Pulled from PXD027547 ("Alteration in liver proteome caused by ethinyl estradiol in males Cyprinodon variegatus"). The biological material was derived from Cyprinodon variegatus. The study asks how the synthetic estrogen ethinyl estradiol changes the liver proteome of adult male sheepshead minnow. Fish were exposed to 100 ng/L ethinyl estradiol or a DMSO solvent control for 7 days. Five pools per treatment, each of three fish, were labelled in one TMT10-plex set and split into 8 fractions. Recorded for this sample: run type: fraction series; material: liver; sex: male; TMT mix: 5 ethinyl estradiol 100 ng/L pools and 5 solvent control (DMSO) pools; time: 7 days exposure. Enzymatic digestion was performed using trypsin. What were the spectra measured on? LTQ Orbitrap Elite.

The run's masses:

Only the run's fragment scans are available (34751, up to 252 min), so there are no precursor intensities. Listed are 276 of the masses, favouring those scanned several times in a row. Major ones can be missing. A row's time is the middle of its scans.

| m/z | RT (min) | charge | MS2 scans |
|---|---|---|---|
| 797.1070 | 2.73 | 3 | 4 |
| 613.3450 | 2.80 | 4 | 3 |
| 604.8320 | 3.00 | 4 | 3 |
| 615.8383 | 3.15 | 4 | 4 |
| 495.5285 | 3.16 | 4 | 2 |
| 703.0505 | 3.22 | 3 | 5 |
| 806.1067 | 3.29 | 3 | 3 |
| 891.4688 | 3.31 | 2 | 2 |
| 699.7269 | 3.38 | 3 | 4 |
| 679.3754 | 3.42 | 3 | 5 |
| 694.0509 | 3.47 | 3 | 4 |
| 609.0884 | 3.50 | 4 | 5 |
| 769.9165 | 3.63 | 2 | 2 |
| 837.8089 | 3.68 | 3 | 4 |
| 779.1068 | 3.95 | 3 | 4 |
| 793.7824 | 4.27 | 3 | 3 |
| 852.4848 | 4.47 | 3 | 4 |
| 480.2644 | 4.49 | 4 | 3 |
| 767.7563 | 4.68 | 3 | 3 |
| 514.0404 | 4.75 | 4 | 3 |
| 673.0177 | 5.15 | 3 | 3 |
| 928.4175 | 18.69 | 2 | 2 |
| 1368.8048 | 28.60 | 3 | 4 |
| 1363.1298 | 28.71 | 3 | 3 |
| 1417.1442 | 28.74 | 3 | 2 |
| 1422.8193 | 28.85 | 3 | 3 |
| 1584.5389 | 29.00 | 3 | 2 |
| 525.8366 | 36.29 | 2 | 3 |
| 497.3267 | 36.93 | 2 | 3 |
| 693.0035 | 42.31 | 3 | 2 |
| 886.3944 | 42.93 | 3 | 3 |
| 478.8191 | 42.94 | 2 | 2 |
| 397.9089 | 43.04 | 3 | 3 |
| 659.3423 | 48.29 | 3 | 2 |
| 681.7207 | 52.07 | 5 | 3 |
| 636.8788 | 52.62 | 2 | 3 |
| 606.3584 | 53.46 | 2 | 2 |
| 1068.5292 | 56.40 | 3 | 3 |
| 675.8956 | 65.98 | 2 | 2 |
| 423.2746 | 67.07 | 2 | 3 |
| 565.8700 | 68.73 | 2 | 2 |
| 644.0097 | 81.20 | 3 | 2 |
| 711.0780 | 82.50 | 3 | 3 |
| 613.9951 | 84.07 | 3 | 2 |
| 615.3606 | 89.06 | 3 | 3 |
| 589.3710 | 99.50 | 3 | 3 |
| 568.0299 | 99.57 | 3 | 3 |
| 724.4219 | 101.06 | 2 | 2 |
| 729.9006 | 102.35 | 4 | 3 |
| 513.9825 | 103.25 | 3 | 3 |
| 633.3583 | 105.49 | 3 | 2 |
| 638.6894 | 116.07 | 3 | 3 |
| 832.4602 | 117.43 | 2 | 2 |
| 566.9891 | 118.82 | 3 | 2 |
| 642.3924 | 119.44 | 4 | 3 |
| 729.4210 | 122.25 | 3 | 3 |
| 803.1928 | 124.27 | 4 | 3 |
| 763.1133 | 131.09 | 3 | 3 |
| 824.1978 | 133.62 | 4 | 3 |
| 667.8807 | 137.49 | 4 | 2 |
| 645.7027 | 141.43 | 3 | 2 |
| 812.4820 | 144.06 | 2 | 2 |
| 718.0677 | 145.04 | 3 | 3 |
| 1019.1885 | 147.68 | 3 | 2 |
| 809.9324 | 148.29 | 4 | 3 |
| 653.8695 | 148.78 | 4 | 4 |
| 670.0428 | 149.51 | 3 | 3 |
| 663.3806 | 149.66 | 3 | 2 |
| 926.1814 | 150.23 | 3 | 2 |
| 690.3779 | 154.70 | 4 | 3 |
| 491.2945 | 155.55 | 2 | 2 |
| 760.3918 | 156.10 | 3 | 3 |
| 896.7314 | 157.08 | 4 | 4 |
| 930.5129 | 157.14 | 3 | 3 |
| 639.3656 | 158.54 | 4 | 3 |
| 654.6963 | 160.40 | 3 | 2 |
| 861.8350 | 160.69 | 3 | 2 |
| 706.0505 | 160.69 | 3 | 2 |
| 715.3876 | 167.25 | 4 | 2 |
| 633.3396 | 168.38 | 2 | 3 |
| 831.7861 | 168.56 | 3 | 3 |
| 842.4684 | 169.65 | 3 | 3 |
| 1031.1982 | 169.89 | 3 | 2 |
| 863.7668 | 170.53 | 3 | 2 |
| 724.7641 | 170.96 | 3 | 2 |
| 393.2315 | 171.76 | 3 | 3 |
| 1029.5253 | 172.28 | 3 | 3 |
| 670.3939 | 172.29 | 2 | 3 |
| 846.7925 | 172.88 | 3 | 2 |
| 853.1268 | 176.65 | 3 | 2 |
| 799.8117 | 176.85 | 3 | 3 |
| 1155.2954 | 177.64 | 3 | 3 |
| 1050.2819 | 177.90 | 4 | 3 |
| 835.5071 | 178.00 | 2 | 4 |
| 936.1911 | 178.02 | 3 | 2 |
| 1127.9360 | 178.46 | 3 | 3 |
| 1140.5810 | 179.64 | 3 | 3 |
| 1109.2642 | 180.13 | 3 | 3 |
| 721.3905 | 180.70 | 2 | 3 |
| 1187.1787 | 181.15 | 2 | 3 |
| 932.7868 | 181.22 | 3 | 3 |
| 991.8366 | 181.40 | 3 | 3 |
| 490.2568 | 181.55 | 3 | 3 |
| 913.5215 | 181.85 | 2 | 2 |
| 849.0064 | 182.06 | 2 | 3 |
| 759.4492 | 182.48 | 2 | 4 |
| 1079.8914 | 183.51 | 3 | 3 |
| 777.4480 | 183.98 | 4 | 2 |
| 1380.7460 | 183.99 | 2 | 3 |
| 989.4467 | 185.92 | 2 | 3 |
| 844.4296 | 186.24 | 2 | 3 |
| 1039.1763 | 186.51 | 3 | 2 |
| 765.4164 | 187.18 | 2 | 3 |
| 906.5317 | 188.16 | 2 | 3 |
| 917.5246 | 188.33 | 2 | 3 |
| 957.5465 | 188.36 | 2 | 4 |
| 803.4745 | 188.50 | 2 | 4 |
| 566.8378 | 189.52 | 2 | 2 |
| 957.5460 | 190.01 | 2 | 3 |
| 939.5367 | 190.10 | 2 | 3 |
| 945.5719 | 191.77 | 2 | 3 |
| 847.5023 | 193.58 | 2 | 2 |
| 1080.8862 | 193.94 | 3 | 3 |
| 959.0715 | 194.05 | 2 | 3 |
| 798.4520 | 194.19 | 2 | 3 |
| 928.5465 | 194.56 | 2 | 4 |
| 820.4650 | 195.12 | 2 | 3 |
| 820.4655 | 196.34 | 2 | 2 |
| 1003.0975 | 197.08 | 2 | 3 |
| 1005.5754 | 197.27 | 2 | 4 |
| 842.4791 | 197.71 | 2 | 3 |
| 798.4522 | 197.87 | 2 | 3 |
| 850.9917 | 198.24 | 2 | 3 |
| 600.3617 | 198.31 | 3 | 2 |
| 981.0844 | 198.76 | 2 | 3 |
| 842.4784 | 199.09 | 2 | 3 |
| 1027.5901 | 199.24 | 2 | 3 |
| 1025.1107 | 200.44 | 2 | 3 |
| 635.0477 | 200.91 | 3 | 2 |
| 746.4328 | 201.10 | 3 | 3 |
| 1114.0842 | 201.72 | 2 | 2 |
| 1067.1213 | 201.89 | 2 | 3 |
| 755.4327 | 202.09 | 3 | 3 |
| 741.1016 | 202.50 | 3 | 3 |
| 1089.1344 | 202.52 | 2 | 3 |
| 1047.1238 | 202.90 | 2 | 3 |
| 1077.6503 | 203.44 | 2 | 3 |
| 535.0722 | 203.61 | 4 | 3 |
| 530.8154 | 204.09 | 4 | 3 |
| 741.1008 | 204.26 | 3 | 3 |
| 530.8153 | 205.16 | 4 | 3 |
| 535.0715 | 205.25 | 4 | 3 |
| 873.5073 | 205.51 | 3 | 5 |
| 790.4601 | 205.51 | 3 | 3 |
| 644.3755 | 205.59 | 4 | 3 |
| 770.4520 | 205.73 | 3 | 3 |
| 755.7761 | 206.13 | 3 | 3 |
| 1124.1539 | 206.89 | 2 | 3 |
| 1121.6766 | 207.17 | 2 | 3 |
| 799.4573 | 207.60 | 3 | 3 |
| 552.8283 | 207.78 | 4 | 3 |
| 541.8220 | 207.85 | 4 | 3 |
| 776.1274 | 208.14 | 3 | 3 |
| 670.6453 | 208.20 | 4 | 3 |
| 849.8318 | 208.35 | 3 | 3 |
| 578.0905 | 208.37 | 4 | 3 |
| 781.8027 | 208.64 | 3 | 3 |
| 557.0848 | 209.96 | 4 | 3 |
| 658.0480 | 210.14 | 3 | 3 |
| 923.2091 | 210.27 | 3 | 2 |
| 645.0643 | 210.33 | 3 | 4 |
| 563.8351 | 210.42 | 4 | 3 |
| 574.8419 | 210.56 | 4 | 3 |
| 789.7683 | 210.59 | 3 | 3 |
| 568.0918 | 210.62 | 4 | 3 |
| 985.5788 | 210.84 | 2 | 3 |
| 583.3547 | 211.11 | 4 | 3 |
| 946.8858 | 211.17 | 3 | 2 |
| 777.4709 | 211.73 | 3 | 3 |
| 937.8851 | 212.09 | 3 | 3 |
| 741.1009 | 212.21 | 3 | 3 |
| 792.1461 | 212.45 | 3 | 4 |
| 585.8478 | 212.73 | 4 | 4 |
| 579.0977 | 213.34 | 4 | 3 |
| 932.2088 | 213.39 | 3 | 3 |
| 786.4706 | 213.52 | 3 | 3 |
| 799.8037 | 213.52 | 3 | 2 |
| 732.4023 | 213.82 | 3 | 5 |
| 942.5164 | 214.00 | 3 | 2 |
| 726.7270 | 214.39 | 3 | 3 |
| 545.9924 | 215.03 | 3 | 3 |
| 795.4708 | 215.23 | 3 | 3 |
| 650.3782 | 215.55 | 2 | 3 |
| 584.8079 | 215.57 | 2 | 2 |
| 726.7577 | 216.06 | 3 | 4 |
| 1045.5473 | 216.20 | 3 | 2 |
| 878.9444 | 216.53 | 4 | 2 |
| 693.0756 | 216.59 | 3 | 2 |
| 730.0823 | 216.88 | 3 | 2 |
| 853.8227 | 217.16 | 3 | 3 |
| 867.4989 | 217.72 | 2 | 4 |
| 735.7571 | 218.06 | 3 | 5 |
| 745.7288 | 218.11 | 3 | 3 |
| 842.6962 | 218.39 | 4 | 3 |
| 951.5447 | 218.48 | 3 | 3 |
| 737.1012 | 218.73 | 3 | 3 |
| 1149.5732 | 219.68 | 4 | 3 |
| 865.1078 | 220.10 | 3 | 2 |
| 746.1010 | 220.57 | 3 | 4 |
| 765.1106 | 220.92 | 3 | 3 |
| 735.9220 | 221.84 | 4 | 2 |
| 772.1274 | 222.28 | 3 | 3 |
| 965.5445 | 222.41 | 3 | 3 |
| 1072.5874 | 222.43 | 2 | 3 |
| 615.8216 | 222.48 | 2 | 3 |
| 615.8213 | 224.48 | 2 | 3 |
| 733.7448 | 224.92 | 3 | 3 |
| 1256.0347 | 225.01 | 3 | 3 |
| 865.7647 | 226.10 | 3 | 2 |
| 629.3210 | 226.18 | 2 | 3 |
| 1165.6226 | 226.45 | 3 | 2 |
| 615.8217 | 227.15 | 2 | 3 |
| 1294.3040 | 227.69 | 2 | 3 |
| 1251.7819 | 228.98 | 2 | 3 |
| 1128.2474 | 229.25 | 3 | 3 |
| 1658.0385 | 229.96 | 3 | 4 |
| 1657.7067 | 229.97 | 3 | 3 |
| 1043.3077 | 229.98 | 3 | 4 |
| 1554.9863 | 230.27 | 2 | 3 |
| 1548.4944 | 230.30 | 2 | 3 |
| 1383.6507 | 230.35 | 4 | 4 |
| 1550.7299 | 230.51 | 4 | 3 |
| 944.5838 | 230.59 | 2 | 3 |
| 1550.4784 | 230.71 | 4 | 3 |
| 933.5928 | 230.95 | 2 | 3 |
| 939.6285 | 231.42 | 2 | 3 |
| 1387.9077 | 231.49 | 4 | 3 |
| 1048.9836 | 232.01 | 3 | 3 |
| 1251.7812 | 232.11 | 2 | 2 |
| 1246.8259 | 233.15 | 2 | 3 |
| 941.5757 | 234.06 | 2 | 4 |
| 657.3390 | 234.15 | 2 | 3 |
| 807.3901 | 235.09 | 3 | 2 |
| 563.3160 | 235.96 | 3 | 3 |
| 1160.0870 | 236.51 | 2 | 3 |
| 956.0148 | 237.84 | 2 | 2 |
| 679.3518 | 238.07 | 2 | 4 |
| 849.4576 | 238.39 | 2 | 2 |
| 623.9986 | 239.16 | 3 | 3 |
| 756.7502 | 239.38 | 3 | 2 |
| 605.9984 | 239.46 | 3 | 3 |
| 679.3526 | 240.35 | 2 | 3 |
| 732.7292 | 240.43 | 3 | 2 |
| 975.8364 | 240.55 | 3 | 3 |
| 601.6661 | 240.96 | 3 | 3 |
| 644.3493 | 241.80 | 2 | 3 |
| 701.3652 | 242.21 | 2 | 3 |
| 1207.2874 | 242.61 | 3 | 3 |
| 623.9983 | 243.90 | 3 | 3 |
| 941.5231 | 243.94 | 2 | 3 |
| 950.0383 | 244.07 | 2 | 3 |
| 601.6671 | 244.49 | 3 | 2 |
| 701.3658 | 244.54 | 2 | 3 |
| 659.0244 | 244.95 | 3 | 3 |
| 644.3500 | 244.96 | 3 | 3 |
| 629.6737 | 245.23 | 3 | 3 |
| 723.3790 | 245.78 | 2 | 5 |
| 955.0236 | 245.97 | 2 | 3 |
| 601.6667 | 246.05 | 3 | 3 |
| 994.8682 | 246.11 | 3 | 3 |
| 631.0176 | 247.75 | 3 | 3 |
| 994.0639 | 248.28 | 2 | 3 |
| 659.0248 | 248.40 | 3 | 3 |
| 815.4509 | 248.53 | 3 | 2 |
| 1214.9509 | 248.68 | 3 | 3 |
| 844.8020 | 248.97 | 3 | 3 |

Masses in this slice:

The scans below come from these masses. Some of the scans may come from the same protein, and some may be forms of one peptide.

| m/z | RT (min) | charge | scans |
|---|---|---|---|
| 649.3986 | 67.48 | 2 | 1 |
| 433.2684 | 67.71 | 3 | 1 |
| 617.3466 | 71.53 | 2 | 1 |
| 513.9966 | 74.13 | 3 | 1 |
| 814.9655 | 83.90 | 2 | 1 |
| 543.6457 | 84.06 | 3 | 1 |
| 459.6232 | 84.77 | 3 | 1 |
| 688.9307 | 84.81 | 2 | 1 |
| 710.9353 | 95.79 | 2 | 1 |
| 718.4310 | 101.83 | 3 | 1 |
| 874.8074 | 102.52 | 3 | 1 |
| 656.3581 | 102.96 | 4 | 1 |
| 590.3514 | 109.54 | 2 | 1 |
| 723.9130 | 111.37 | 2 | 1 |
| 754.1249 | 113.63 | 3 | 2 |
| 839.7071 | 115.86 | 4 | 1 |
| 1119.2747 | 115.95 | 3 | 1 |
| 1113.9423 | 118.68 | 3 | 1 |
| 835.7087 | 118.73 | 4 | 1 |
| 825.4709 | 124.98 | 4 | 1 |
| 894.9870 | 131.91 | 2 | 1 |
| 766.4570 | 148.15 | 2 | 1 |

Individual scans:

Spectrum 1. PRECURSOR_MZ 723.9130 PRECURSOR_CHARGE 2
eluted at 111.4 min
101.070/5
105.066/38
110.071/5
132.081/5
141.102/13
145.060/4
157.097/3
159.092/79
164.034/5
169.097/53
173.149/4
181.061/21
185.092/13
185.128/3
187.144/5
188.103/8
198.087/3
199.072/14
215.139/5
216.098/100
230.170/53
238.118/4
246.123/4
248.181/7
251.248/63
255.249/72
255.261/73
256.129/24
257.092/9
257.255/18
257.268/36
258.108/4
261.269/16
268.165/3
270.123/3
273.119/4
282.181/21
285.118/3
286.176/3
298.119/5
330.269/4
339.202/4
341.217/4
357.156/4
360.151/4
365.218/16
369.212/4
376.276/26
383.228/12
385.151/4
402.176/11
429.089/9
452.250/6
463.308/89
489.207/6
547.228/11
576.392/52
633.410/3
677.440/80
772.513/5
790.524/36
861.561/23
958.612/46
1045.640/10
Best match: SQWSPALTISK[TMT6plex] (99%)
Explained peaks:
101.07 Imm-Q
141.10 int PA-CO
157.10 int SP-CO
159.09 Imm-W
169.10 int PA
185.09 int SP
185.13 int AL
187.14 int LT-CO
188.10 a2+
198.09 b2-H2O+
199.07 b2-NH3+
215.14 int LT
216.10 b2+
230.17 whole tag
238.12 int SPA-H2O
256.13 int SPA
268.17 int ALT-H2O
282.18 int PAL
286.18 int ALT
369.21 int SPAL
376.28 y1+
383.23 int PALT
385.15 b3-NH3+
402.18 b3+
463.31 y2+
489.21 b4+
576.39 y3+
677.44 y4+
772.51 y5-H2O+
790.52 y5+
861.56 y6+
958.61 y7+
1045.64 y8+

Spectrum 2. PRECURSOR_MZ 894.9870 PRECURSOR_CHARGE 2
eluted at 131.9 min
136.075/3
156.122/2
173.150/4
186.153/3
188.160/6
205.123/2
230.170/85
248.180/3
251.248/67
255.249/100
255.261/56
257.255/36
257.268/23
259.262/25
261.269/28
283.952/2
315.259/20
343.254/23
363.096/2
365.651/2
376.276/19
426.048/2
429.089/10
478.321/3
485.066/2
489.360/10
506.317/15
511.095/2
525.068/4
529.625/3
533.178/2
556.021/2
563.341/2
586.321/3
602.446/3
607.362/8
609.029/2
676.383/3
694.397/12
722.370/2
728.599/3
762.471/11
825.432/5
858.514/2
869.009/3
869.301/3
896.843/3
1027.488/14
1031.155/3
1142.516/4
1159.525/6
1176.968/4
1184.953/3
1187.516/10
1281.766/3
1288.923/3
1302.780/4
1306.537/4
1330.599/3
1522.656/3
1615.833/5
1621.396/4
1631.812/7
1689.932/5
Best match: [TMT6plex]-LYTSMSDC[Carbamidomethyl]LIK[TMT6plex] (99%)
Explained peaks:
136.08 Imm-Y
230.17 whole tag
315.26 a1+
343.25 b1+
363.10 int SDC[Carbamidomethyl]
376.28 y1+
478.32 a2+
489.36 y2+
506.32 b2+
602.45 y3+
607.36 b3+
676.38 b4-H2O+
694.40 b4+
762.47 y4+
825.43 b5+
1027.49 b7+
1159.53 a8+
1187.52 b8+

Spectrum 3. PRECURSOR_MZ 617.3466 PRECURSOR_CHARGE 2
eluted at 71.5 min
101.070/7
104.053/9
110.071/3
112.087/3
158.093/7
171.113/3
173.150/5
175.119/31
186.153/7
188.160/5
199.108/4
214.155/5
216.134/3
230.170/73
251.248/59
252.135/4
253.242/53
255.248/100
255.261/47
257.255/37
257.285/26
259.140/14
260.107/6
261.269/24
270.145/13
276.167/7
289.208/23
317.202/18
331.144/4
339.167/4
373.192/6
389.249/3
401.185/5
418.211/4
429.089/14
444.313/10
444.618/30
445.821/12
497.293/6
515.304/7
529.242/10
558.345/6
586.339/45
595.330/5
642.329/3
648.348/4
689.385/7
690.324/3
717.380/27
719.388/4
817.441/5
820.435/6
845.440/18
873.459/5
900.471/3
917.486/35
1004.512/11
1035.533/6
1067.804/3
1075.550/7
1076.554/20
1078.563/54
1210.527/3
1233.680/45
Best match: [TMT6plex]-SPTAMQITR (99%)
Explained peaks:
101.07 Imm-Q
104.05 Imm-M
112.09 Imm-R-NH3
158.09 y1-NH3+
175.12 y1+
230.17 whole tag
252.14 int PTA-H2O
259.14 y2-NH3+
270.15 int PTA
276.17 y2+
289.21 a1+
317.20 b1+
331.14 int AMQ
373.19 int MQI
389.25 y3+
401.19 int PTAM
497.29 b3-H2O+
515.30 b3+
529.24 int PTAMQ
558.35 a4+
586.34 b4+
642.33 int PTAMQI
648.35 y5+
689.39 a5+
717.38 b5+
719.39 y6+
817.44 a6+
820.44 y7+
845.44 b6+
917.49 y8+
1233.68 precursor+

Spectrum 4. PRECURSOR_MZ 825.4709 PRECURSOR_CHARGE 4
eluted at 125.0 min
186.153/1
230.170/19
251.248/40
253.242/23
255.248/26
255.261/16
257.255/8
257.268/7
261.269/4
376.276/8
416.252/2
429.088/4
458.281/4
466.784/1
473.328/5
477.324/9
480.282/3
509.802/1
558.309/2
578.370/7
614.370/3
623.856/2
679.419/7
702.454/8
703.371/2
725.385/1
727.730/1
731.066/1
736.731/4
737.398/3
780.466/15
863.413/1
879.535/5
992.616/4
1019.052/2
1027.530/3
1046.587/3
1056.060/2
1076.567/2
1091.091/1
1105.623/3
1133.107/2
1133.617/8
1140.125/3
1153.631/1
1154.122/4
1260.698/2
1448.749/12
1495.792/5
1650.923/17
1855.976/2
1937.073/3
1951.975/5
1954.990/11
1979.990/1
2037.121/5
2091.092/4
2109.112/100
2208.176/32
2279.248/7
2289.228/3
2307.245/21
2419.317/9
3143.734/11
Best match: [TMT6plex]-K[TMT6plex]DEQSSLSDMK[TMT6plex]GDVVLVTTTTK[TMT6plex] (99%)
Explained peaks:
230.17 whole tag
376.28 y1+
416.25 b3++
477.32 y2+
480.28 b4++
558.31 b6-H2O++
578.37 y3+
623.86 b7++
679.42 y4+
702.45 b2+
736.73 b14+++
780.47 y5+
879.54 y6+
992.62 y7+
1046.59 b5+
1105.62 a6+
1133.62 b6+
1154.12 b15++
1937.07 b11+
2091.09 b13-H2O+
2109.11 b13+
2208.18 b14+
2279.25 a15+
2289.23 b15-H2O+
2307.25 b15+

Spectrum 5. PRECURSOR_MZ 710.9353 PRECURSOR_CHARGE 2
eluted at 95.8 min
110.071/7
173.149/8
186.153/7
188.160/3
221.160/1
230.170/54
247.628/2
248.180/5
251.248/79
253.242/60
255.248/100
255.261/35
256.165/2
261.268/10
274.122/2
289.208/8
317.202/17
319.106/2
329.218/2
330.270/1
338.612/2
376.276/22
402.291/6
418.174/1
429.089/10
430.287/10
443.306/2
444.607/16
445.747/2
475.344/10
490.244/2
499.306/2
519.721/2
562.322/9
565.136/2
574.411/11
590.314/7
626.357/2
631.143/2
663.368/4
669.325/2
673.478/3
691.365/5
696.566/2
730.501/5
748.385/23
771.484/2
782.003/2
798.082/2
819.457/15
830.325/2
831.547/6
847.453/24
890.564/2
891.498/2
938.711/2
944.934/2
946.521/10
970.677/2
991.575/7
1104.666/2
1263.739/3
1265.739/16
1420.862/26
Best match: [TMT6plex]-SLC[Carbamidomethyl]TGVVVK[TMT6plex] (99%)
Explained peaks:
230.17 whole tag
256.17 int GVV
289.21 a1+
317.20 b1+
319.11 int C[Carbamidomethyl]TG
376.28 y1+
402.29 a2+
418.17 int C[Carbamidomethyl]TGV
430.29 b2+
475.34 y2+
562.32 a3+
574.41 y3+
590.31 b3+
663.37 a4+
673.48 y4+
691.37 b4+
730.50 y5+
748.39 b5+
819.46 a6+
831.55 y6+
847.45 b6+
946.52 b7+
991.58 y7+
1104.67 y8+
1420.86 precursor+

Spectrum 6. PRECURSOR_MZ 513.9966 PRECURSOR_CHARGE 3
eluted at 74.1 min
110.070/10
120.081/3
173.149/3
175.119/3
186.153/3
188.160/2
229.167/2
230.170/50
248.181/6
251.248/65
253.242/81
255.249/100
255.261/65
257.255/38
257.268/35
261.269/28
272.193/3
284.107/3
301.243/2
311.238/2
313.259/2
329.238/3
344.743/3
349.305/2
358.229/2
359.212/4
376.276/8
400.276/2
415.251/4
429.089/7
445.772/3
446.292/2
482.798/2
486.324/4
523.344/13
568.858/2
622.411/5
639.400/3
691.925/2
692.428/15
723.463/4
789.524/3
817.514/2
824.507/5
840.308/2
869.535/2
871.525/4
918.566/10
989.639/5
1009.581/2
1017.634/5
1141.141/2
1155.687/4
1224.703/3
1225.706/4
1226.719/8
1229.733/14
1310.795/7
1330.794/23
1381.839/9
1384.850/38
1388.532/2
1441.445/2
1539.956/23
Best match: [TMT6plex]-EK[TMT6plex]TTVFK[TMT6plex] (90%)
Explained peaks:
120.08 Imm-F
230.17 whole tag
359.21 b1+
376.28 y1+
523.34 y2+
622.41 y3+
723.46 y4+
789.52 a3+
817.51 b3+
824.51 y5+
918.57 b4+
989.64 a5+
1017.63 b5+

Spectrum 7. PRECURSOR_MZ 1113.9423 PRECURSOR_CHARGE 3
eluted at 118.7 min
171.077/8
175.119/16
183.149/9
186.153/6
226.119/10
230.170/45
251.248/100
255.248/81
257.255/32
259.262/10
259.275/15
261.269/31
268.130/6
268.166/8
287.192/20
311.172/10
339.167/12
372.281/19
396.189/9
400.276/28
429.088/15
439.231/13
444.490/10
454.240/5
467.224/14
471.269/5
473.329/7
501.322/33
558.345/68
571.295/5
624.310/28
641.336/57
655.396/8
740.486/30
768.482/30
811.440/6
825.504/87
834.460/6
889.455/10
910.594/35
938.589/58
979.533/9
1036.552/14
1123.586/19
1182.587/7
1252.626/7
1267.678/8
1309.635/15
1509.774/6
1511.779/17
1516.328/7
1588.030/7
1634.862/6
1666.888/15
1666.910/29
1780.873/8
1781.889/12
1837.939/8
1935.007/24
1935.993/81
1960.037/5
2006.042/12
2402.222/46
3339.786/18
Best match: [TMT6plex]-GLTGPIGLP[Oxidation]GPAGAPGDK[TMT6plex]GESGPAGLP[Oxidation]GPAGAR (55%) / [TMT6plex]-GLTGPIGLPGPAGAP[Oxidation]GDK[TMT6plex]GESGPAGLP[Oxidation]GPAGAR (10%)
Too few site-determining ions to place the modification firmly.
Explained peaks (first sequence):
171.08 int P[Oxidation]G
175.12 y1+
226.12 int GPA
230.17 whole tag
268.13 int P[Oxidation]GP
268.17 int GPI
287.19 b1+
339.17 int P[Oxidation]GPA
372.28 a2+
396.19 int P[Oxidation]GPAG
400.28 b2+
454.24 y5-NH3+
467.22 int P[Oxidation]GPAGA
471.27 y5+
473.33 a3+
501.32 b3+
558.35 b4+
624.31 y7-NH3+
641.34 y7+
655.40 b5+
740.49 a6+
768.48 b6+
811.44 y9+
825.50 b7+
910.59 a8+
938.59 b8+
979.53 y11+
1036.55 y12+
1123.59 y13+
1252.63 y14+
1666.91 y16+
1935.99 y19+
2402.22 y25+
3339.79 precursor+

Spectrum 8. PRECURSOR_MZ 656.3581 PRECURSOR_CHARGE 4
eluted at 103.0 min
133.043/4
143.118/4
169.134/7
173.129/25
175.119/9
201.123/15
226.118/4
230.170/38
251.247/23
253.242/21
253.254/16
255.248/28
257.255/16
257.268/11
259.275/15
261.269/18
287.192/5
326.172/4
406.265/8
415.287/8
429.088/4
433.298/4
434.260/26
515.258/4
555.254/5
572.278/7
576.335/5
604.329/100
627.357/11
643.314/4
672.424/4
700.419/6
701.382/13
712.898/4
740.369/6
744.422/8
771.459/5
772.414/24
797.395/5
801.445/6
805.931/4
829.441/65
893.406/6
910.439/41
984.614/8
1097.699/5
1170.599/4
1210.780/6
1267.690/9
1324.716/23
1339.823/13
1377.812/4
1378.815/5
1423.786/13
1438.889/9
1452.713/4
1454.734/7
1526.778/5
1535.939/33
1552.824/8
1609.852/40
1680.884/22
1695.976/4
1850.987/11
Best match: [TMT6plex]-GFP[Oxidation]GPAGLAGEVGK[TMT6plex]P[Oxidation]GPAGPGGER (75%)
Explained peaks:
175.12 y1+
226.12 int GPA
230.17 whole tag
287.19 b1+
406.27 a2+
415.29 int GK[TMT6plex]
434.26 b2+
515.26 y5+
555.25 y6-NH3+
572.28 y6+
576.34 a4+
604.33 b4+
643.31 y7+
701.38 b5+
740.37 y8+
744.42 a6+
772.41 b6+
797.40 y9+
801.45 a7+
829.44 b7+
893.41 y10-NH3+
910.44 y10+
1267.69 y11+
1324.72 y12+
1423.79 y13+
1552.82 y14+
1609.85 y15+
1680.88 y16+
1850.99 y18+

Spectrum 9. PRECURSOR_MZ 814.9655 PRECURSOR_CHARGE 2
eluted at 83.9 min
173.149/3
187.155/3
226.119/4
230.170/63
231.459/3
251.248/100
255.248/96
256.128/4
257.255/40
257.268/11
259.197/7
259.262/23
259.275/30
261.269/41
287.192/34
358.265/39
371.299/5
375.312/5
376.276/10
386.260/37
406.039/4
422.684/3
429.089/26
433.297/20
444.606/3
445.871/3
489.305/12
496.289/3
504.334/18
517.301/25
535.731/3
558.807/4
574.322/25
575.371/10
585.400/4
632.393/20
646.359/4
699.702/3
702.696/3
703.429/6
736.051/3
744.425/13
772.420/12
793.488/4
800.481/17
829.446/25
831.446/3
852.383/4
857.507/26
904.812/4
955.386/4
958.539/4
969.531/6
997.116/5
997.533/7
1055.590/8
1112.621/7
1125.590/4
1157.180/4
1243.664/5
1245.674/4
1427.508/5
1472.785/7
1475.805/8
Best match: [TMT6plex]-GVMGPTGPAGAAGK[TMT6plex] (99%)
Explained peaks:
226.12 int GPA
230.17 whole tag
256.13 int GPT
259.20 a1+
287.19 b1+
358.27 a2+
376.28 y1+
386.26 b2+
433.30 y2+
489.31 a3+
504.33 y3+
517.30 b3+
574.32 b4+
575.37 y4+
632.39 y5+
703.43 y6+
744.43 a6+
772.42 b6+
800.48 y7+
829.45 b7+
857.51 y8+
997.53 b9+
1112.62 y11+
1125.59 b11+
1243.66 y12+

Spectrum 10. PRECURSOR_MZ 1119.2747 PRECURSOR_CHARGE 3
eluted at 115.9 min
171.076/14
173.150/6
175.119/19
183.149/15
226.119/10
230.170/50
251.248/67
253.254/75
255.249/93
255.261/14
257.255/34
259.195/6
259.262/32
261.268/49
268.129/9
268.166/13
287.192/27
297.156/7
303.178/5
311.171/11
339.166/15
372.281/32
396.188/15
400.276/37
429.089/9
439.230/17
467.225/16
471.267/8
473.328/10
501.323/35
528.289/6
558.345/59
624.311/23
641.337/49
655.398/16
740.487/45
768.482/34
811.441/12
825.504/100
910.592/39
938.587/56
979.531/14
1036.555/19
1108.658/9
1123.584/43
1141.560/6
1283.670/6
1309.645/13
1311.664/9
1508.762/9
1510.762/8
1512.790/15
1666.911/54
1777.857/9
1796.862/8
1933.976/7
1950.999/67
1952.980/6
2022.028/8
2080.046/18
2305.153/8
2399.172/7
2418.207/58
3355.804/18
Best match: [TMT6plex]-GLTGPIGLP[Oxidation]GPAGAP[Oxidation]GDK[TMT6plex]GESGPAGLP[Oxidation]GPAGAR (70%)
Explained peaks:
171.08 int P[Oxidation]G
175.12 y1+
226.12 int GPA
230.17 whole tag
259.20 a1+
268.13 int P[Oxidation]GP
268.17 int GPI
287.19 b1+
297.16 int PAGA
303.18 y3+
339.17 int P[Oxidation]GPA
372.28 a2+
396.19 int P[Oxidation]GPAG
400.28 b2+
467.23 int P[Oxidation]GPAGA
471.27 y5+
473.33 a3+
501.32 b3+
528.29 y6+
558.35 b4+
624.31 y7-NH3+
641.34 y7+
655.40 b5+
740.49 a6+
768.48 b6+
811.44 y9+
825.50 b7+
910.59 a8+
938.59 b8+
979.53 y11+
1036.56 y12+
1108.66 b10+
1123.58 y13+
1309.65 y15+
1666.91 y16+
2080.05 y21+
2418.21 y25+
3355.80 precursor+

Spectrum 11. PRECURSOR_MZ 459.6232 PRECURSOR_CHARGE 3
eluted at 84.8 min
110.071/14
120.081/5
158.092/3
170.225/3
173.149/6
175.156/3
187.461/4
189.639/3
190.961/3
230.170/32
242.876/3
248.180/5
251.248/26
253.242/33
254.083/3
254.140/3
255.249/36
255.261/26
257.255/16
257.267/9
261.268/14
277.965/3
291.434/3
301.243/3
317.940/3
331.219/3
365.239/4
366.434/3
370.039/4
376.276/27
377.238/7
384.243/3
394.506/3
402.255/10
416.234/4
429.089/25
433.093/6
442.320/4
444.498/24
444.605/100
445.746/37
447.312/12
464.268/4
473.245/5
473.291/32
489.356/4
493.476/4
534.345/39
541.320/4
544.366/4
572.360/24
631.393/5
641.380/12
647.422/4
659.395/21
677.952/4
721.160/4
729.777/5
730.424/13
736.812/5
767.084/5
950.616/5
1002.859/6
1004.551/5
Best match: [TMT6plex]-TAAVSAISAK[TMT6plex] (99%)
Explained peaks:
230.17 whole tag
331.22 b1+
376.28 y1+
384.24 b2-H2O+
402.26 b2+
447.31 y2+
473.29 b3+
534.35 y3+
544.37 a4+
572.36 b4+
631.39 a5+
641.38 b5-H2O+
647.42 y4+
659.40 b5+
730.42 b6+

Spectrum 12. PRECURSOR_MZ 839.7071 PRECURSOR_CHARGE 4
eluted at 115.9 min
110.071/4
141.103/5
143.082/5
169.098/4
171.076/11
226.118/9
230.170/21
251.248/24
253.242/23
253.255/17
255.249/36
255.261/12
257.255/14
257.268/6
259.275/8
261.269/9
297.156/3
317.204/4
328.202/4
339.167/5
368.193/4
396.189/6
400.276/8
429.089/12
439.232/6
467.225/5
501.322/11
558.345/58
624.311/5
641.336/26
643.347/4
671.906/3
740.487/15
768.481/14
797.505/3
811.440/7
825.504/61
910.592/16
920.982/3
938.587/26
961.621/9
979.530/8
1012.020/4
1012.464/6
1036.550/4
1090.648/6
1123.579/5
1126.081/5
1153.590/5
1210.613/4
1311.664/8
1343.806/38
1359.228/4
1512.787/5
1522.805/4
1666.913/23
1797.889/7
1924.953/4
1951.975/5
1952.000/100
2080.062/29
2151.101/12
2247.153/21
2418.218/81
Best match: [TMT6plex]-GLTGPIGLP[Oxidation]GPAGAP[Oxidation]GDK[TMT6plex]GESGPAGLP[Oxidation]GPAGAR (65%)
Explained peaks:
141.10 int PA-CO
143.08 int P[Oxidation]G-CO
169.10 int PA
171.08 int P[Oxidation]G
226.12 int GPA
230.17 whole tag
297.16 int PAGA
339.17 int P[Oxidation]GPA
396.19 int P[Oxidation]GPAG
400.28 b2+
467.23 int P[Oxidation]GPAGA
501.32 b3+
558.35 b4+
624.31 y7-NH3+
641.34 y7+
740.49 a6+
768.48 b6+
797.51 a7+
811.44 y9+
825.50 b7+
910.59 a8+
938.59 b8+
979.53 y11+
1012.02 y20++
1036.55 y12+
1090.65 b10-H2O+
1123.58 y13+
1666.91 y16+
1952.00 y19+
2080.06 y21+
2151.10 y22+
2418.22 y25+

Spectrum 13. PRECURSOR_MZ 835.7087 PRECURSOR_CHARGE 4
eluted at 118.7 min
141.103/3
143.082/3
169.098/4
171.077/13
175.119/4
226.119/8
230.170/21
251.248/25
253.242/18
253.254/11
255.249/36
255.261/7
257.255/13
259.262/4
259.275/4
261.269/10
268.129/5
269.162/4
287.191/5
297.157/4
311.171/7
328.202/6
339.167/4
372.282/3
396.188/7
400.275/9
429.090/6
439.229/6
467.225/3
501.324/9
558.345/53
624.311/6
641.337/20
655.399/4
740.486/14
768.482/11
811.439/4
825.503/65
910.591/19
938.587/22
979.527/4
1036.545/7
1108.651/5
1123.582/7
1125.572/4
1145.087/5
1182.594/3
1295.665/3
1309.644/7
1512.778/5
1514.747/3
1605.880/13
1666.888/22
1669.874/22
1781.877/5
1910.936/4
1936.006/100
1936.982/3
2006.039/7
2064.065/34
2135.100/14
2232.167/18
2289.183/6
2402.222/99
Best match: [TMT6plex]-GLTGPIGLP[Oxidation]GPAGAPGDK[TMT6plex]GESGPAGLP[Oxidation]GPAGAR (70%)
Explained peaks:
141.10 int PA-CO
143.08 int P[Oxidation]G-CO
169.10 int PA
171.08 int P[Oxidation]G
175.12 y1+
226.12 int GPA
230.17 whole tag
268.13 int P[Oxidation]GP
287.19 b1+
297.16 int PAGA
339.17 int P[Oxidation]GPA
372.28 a2+
396.19 int P[Oxidation]GPAG
400.28 b2+
467.23 int P[Oxidation]GPAGA
501.32 b3+
558.35 b4+
624.31 y7-NH3+
641.34 y7+
655.40 b5+
740.49 a6+
768.48 b6+
811.44 y9+
825.50 b7+
910.59 a8+
938.59 b8+
979.53 y11+
1036.55 y12+
1108.65 b10+
1123.58 y13+
1145.09 y24++
1309.64 y15+
1666.89 y16+
1936.01 y19+
2064.07 y21+
2135.10 y22+
2232.17 y23+
2289.18 y24+
2402.22 y25+

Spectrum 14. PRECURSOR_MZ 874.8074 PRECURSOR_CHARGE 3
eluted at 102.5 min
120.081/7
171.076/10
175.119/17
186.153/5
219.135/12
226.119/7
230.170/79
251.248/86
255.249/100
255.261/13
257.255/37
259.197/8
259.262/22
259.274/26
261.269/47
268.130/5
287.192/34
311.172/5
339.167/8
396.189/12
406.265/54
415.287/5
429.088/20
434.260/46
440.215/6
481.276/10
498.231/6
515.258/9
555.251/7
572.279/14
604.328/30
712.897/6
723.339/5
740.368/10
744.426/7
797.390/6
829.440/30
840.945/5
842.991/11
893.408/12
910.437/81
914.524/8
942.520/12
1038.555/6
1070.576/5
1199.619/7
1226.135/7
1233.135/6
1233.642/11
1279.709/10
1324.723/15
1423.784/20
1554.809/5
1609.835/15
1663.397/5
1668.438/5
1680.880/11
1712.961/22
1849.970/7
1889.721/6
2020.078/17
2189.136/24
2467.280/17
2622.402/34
Best match: [TMT6plex]-GFP[Oxidation]GPAGLAGEVGK[TMT6plex]P[Oxidation]GPAGPGGER (90%)
Explained peaks:
120.08 Imm-F
171.08 int P[Oxidation]G
175.12 y1+
226.12 int GPA
230.17 whole tag
259.20 a1+
268.13 int P[Oxidation]GP
287.19 b1+
339.17 int P[Oxidation]GPA
396.19 int P[Oxidation]GPAG
406.27 a2+
415.29 int GK[TMT6plex]
434.26 b2+
498.23 y5-NH3+
515.26 y5+
555.25 y6-NH3+
572.28 y6+
604.33 b4+
723.34 y8-NH3+
740.37 y8+
797.39 y9+
829.44 b7+
840.95 y16++
893.41 y10-NH3+
910.44 y10+
914.52 a8+
942.52 b8+
1038.56 y21++
1070.58 b10+
1199.62 b11+
1324.72 y12+
1423.78 y13+
1609.84 y15+
1680.88 y16+
1712.96 b14+
2189.14 y22+
2622.40 precursor+

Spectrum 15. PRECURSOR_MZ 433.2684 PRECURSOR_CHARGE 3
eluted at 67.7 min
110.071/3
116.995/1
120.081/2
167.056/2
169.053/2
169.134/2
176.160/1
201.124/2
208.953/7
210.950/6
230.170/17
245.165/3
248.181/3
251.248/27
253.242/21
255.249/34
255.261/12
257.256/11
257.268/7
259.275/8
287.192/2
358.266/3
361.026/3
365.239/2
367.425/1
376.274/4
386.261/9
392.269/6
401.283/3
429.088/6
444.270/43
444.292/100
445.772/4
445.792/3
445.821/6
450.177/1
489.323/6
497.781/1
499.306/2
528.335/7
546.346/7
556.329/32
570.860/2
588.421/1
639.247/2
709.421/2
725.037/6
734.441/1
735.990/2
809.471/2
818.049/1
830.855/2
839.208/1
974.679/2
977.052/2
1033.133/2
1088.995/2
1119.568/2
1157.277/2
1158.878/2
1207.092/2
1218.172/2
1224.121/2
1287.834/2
Best match: [TMT6plex]-GVP[Oxidation]GPVGP[Oxidation]K[TMT6plex] (90%)
Explained peaks:
230.17 whole tag
245.17 y2++
287.19 b1+
358.27 a2+
376.27 y1+
386.26 b2+
489.32 y2+
499.31 b3+
528.34 y3-H2O+
546.35 y3+
556.33 b4+
734.44 b6-H2O+
809.47 b7+

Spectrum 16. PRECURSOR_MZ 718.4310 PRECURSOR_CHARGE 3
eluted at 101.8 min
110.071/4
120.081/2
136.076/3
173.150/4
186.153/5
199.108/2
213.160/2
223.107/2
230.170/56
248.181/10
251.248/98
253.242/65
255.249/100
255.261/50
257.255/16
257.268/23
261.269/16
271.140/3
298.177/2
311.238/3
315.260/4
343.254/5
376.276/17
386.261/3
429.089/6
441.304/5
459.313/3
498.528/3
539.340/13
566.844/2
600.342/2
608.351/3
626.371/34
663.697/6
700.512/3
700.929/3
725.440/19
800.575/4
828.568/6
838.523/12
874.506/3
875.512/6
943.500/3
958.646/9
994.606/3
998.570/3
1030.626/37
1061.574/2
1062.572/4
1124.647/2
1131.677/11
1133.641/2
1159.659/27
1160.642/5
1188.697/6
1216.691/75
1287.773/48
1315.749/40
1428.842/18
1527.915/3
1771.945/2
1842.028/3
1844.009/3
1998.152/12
Best match: [TMT6plex]-IK[TMT6plex]QSDEGVLVSYK[TMT6plex] (99%)
Explained peaks:
136.08 Imm-Y
230.17 whole tag
315.26 a1+
343.25 b1+
376.28 y1+
539.34 y2+
600.34 b7-NH3++
626.37 y3+
700.51 b2+
725.44 y4+
800.58 a3+
828.57 b3+
838.52 y5+
994.61 y7+
1030.63 b5+
1188.70 a7+
1216.69 b7+
1287.77 a8+
1315.75 b8+
1428.84 b9+
1527.92 b10+

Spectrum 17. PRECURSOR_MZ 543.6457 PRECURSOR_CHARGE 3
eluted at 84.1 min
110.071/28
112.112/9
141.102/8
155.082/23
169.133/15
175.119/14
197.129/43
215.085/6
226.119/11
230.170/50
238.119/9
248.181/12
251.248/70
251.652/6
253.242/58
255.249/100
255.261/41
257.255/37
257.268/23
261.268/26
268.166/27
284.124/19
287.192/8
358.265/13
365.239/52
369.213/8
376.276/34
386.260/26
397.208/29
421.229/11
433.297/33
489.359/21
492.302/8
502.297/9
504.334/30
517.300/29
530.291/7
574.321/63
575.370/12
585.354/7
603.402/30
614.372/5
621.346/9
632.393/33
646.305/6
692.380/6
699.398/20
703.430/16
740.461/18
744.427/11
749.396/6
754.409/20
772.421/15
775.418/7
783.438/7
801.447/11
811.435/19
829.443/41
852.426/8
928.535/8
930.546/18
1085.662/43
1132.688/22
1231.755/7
Same neutral mass as scan 9, in a different charge state and at about the same time. The peaks in common include scan 9's b6+, b7+, y1+, y2+, y3+, y4+, y5+ and y6+.
Best match: [TMT6plex]-GVMGPTGPAGAAGK[TMT6plex] (99%)
Explained peaks:
226.12 int GPA
230.17 whole tag
287.19 b1+
358.27 a2+
376.28 y1+
386.26 b2+
433.30 y2+
504.33 y3+
517.30 b3+
574.32 b4+
575.37 y4+
632.39 y5+
703.43 y6+
744.43 a6+
754.41 b6-H2O+
772.42 b6+
801.45 a7+
811.44 b7-H2O+
829.44 b7+

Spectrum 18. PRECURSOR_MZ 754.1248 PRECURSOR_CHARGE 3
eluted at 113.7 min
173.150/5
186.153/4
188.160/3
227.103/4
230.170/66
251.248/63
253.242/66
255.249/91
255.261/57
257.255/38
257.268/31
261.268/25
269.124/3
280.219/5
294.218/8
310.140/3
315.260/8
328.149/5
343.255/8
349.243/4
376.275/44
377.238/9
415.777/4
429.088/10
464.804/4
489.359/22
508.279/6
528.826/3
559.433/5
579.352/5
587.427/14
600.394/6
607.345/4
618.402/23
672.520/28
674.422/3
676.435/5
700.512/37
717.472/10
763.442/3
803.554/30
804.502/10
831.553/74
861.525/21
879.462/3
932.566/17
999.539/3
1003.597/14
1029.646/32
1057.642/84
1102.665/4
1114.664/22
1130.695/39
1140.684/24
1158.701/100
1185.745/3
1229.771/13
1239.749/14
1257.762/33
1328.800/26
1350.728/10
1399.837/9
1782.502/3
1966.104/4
Best match: [TMT6plex]-K[TMT6plex]LMPETVAAGSVEIK[TMT6plex] (99%)
Explained peaks:
227.10 int PE
230.17 whole tag
294.22 b1++
310.14 int PET-H2O
328.15 int PET
376.28 y1+
464.80 b4++
489.36 y2+
559.43 a1+
587.43 b1+
600.39 y3-H2O+
618.40 y3+
672.52 a2+
700.51 b2+
717.47 y4+
763.44 b11-H2O++
803.55 a3+
804.50 y5+
831.55 b3+
861.53 y6+
932.57 y7+
1003.60 y8+
1029.65 a5+
1057.64 b5+
1102.67 y9+
1130.70 a6+
1140.68 b6-H2O+
1158.70 b6+
1229.77 a7+
1239.75 b7-H2O+
1257.76 b7+
1328.80 b8+
1399.84 b9+

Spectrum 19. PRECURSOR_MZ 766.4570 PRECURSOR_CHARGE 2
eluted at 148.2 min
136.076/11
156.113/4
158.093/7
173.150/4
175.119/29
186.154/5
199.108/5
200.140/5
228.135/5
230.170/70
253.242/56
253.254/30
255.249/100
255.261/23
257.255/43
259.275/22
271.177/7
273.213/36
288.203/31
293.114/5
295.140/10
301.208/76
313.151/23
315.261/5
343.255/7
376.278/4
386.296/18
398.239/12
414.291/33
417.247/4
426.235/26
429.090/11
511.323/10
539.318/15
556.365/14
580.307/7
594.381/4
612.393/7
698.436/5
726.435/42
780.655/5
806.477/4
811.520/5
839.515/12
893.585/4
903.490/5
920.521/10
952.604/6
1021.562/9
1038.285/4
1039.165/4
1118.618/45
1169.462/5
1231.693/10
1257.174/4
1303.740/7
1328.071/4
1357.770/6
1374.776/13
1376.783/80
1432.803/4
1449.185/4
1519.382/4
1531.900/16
Best match: [TMT6plex]-ALPTNLLYEIR (75%)
Explained peaks:
136.08 Imm-Y
158.09 y1-NH3+
175.12 y1+
230.17 whole tag
271.18 y2-NH3+
273.21 a1+
288.20 y2+
295.14 int PTN-H2O
301.21 b1+
313.15 int PTN
386.30 a2+
414.29 b2+
417.25 y3+
426.24 int LPTN
539.32 int PTNLL
580.31 y4+
594.38 b4-H2O+
612.39 b4+
698.44 a5+
726.44 b5+
806.48 y6+
811.52 a6+
839.52 b6+
903.49 y7-NH3+
920.52 y7+
952.60 b7+
1021.56 y8+
1118.62 y9+
1231.69 y10+
1531.90 precursor+

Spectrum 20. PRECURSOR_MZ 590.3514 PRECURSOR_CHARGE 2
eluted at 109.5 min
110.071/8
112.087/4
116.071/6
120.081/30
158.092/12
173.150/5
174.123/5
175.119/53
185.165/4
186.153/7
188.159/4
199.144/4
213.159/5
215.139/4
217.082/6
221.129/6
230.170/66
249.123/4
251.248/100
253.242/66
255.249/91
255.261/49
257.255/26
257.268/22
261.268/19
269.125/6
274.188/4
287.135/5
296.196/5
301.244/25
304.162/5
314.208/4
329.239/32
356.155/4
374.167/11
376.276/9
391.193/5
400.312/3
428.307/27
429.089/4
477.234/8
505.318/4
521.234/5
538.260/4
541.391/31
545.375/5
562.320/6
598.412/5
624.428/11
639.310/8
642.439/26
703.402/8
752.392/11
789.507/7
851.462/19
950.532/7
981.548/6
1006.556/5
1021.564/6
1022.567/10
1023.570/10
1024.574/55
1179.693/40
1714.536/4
Best match: [TMT6plex]-VVLTFSER (99%)
Explained peaks:
112.09 Imm-R-NH3
120.08 Imm-F
158.09 y1-NH3+
175.12 y1+
230.17 whole tag
287.14 y2-NH3+
296.20 int VLT-H2O
301.24 a1+
304.16 y2+
314.21 int VLT
329.24 b1+
374.17 y3-NH3+
391.19 y3+
400.31 a2+
428.31 b2+
521.23 y4-NH3+
538.26 y4+
541.39 b3+
624.43 b4-H2O+
639.31 y5+
642.44 b4+
752.39 y6+
789.51 b5+
851.46 y7+
1179.69 precursor+

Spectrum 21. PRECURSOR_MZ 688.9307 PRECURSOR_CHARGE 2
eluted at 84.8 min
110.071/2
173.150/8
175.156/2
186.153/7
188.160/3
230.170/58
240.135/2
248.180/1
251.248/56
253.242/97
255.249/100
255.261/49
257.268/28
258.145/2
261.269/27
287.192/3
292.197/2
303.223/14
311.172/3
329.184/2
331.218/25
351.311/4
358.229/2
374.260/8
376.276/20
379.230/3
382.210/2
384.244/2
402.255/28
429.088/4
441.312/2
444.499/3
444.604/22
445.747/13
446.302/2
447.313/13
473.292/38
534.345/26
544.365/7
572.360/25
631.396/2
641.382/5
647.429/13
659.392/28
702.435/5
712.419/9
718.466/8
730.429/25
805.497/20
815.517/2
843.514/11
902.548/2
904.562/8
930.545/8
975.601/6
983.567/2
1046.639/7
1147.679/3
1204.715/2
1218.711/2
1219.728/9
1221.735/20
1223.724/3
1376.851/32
The same neutral mass as scan 11, at another charge and at about the same time. Recurring here: that scan's b3+, b4+, b5+, b6+, y1+, y2+, y3+ and y4+.
Best match: [TMT6plex]-TAAVSAISAK[TMT6plex] (99%)
Explained peaks:
230.17 whole tag
240.14 int AVS-H2O
258.15 int AVS
303.22 a1+
329.18 int AAVS
331.22 b1+
374.26 a2+
376.28 y1+
384.24 b2-H2O+
402.26 b2+
447.31 y2+
473.29 b3+
534.35 y3+
544.37 a4+
572.36 b4+
631.40 a5+
641.38 b5-H2O+
647.43 y4+
659.39 b5+
702.44 a6+
712.42 b6-H2O+
718.47 y5+
730.43 b6+
805.50 y6+
815.52 a7+
843.51 b7+
902.55 a8+
904.56 y7+
930.55 b8+
975.60 y8+
983.57 b9-H2O+
1046.64 y9+
1376.85 precursor+

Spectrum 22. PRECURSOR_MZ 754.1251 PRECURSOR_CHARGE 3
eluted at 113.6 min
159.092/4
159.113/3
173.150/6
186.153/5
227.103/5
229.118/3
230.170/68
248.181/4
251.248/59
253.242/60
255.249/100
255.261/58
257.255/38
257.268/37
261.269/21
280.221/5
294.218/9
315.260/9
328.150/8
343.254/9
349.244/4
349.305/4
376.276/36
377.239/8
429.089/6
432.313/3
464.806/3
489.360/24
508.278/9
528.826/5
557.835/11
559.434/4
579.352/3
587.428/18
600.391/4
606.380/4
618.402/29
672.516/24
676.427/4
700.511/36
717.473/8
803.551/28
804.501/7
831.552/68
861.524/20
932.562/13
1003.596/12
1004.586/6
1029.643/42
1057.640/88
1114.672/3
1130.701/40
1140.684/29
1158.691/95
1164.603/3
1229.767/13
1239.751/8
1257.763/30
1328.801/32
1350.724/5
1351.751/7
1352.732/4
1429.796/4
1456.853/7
The same precursor as scan 18 and at about the same time. The peaks in common include scan 18's y1+, y2+, y3+, y4+, y5+, y6+, y7+ and y8+.
Best match: [TMT6plex]-K[TMT6plex]LMPETVAAGSVEIK[TMT6plex] (99%)
Explained peaks:
227.10 int PE
229.12 int VE
230.17 whole tag
294.22 b1++
328.15 int PET
376.28 y1+
464.81 b4++
489.36 y2+
559.43 a1+
587.43 b1+
600.39 y3-H2O+
618.40 y3+
672.52 a2+
700.51 b2+
717.47 y4+
803.55 a3+
804.50 y5+
831.55 b3+
861.52 y6+
932.56 y7+
1003.60 y8+
1057.64 b5+
1130.70 a6+
1140.68 b6-H2O+
1158.69 b6+
1229.77 a7+
1239.75 b7-H2O+
1257.76 b7+
1328.80 b8+
1456.85 b10+

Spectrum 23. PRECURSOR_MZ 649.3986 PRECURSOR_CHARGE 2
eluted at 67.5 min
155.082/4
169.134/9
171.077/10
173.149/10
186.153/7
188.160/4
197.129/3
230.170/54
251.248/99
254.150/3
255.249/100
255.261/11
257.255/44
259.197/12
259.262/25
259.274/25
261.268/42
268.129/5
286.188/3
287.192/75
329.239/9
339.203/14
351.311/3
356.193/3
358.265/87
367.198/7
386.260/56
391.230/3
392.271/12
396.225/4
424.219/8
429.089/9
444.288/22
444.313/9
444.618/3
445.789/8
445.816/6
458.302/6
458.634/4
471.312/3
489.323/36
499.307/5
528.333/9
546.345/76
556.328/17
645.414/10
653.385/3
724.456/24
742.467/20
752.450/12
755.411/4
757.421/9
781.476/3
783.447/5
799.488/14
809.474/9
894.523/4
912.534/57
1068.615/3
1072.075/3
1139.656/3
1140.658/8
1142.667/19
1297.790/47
The same neutral mass as scan 15, at another charge and at about the same time. Recurring here: scan 15's b1+, b2+, b3+, b4+, b7+, y2+ and y3+.
Best match: [TMT6plex]-GVP[Oxidation]GPVGP[Oxidation]K[TMT6plex] (90%)
Explained peaks:
155.08 int GP
169.13 int PV-CO
171.08 int P[Oxidation]G
197.13 int PV
230.17 whole tag
254.15 int GPV
259.20 a1+
268.13 int P[Oxidation]GP
287.19 b1+
358.27 a2+
367.20 int VP[Oxidation]GP
386.26 b2+
424.22 int P[Oxidation]GPVG
471.31 a3+
489.32 y2+
499.31 b3+
528.33 y3-H2O+
546.35 y3+
556.33 b4+
645.41 y4+
653.39 b5+
724.46 a6+
742.47 y5+
752.45 b6+
781.48 a7+
799.49 y6+
809.47 b7+
912.53 y7+
1297.79 precursor+

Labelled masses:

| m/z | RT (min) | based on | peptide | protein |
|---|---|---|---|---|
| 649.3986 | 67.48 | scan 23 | [TMT6plex]-GVP[Oxidation]GPVGP[Oxidation]K[TMT6plex] | Collagen, type I, alpha 1a (A0A3Q2CSU4) |
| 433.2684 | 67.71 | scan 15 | [TMT6plex]-GVP[Oxidation]GPVGP[Oxidation]K[TMT6plex] | Collagen, type I, alpha 1a (A0A3Q2CSU4) |
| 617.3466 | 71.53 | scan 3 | [TMT6plex]-SPTAMQITR | Mitochondrial glutamate carrier 1 (A0A3Q2CF16) |
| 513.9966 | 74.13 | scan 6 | [TMT6plex]-EK[TMT6plex]TTVFK[TMT6plex] | Ketimine reductase mu-crystallin (A0A3Q2G1J1) |
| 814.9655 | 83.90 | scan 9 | [TMT6plex]-GVMGPTGPAGAAGK[TMT6plex] | Collagen, type I, alpha 1a (A0A3Q2CSU4) |
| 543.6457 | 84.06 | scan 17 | [TMT6plex]-GVMGPTGPAGAAGK[TMT6plex] | Collagen, type I, alpha 1a (A0A3Q2CSU4) |
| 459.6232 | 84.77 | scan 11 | [TMT6plex]-TAAVSAISAK[TMT6plex] | Ketimine reductase mu-crystallin (A0A3Q2G1J1) |
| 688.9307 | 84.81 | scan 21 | [TMT6plex]-TAAVSAISAK[TMT6plex] | Ketimine reductase mu-crystallin (A0A3Q2G1J1) |
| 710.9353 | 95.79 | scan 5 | [TMT6plex]-SLC[Carbamidomethyl]TGVVVK[TMT6plex] | Amine oxidase (A0A3Q2EIN7) |
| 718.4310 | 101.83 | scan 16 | [TMT6plex]-IK[TMT6plex]QSDEGVLVSYK[TMT6plex] | Amine oxidase (A0A3Q2EIN7) |
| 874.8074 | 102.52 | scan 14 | [TMT6plex]-GFP[Oxidation]GPAGLAGEVGK[TMT6plex]P[Oxidation]GPAGPGGER | Collagen, type I, alpha 1a (A0A3Q2CSU4) |
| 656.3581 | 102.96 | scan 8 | [TMT6plex]-GFP[Oxidation]GPAGLAGEVGK[TMT6plex]P[Oxidation]GPAGPGGER (uncertain) | Collagen, type I, alpha 1a (A0A3Q2CSU4), if the peptide is right |
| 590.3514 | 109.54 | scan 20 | [TMT6plex]-VVLTFSER | Amine oxidase (A0A3Q2EIN7) |
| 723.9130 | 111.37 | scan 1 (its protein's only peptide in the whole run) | SQWSPALTISK[TMT6plex] | E2 ubiquitin-conjugating enzyme (A0A3Q2DCV4) (rests on one peptide) |
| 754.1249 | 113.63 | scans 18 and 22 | [TMT6plex]-K[TMT6plex]LMPETVAAGSVEIK[TMT6plex] | Mitochondrial glutamate carrier 1 (A0A3Q2CF16) |
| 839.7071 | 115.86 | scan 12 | [TMT6plex]-GLTGPIGLP[Oxidation]GPAGAP[Oxidation]GDK[TMT6plex]GESGPAGLP[Oxidation]GPAGAR (uncertain) | Collagen, type I, alpha 1a (A0A3Q2CSU4), if the peptide is right |
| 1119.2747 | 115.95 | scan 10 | [TMT6plex]-GLTGPIGLP[Oxidation]GPAGAP[Oxidation]GDK[TMT6plex]GESGPAGLP[Oxidation]GPAGAR (uncertain) | Collagen, type I, alpha 1a (A0A3Q2CSU4), if the peptide is right |
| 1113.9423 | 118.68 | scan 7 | [TMT6plex]-GLTGPIGLP[Oxidation]GPAGAPGDK[TMT6plex]GESGPAGLP[Oxidation]GPAGAR (uncertain) | Collagen, type I, alpha 1a (A0A3Q2CSU4), if the peptide is right |
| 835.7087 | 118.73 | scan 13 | [TMT6plex]-GLTGPIGLP[Oxidation]GPAGAPGDK[TMT6plex]GESGPAGLP[Oxidation]GPAGAR (uncertain) | Collagen, type I, alpha 1a (A0A3Q2CSU4), if the peptide is right |
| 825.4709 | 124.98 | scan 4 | [TMT6plex]-K[TMT6plex]DEQSSLSDMK[TMT6plex]GDVVLVTTTTK[TMT6plex] | Amine oxidase (A0A3Q2EIN7) |
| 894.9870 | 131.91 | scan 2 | [TMT6plex]-LYTSMSDC[Carbamidomethyl]LIK[TMT6plex] | Mitochondrial glutamate carrier 1 (A0A3Q2CF16) |
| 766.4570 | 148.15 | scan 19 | [TMT6plex]-ALPTNLLYEIR (uncertain) | - |

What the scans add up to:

- Scans 2, 3, 18 and 22: 3 peptides of Mitochondrial glutamate carrier 1 (A0A3Q2CF16). These scans cover residues 45-55 and 141-164 of its 312 residues.
- Scans 4, 5, 16 and 20: 4 peptides of Amine oxidase (A0A3Q2EIN7). These scans cover residues 309-343, 373-380 and 456-464 of its 533 residues.
- Scans 6, 11 and 21: 2 peptides of Ketimine reductase mu-crystallin (A0A3Q2G1J1). These scans cover residues 91-100 and 256-262 of its 287 residues.
- Scans 9, 14, 15, 17 and 23: 3 peptides of Collagen, type I, alpha 1a (A0A3Q2CSU4). These scans cover residues 496-504, 583-596 and 955-978 of its 1445 residues. Scans 7, 8, 10, 12 and 13 may belong here too.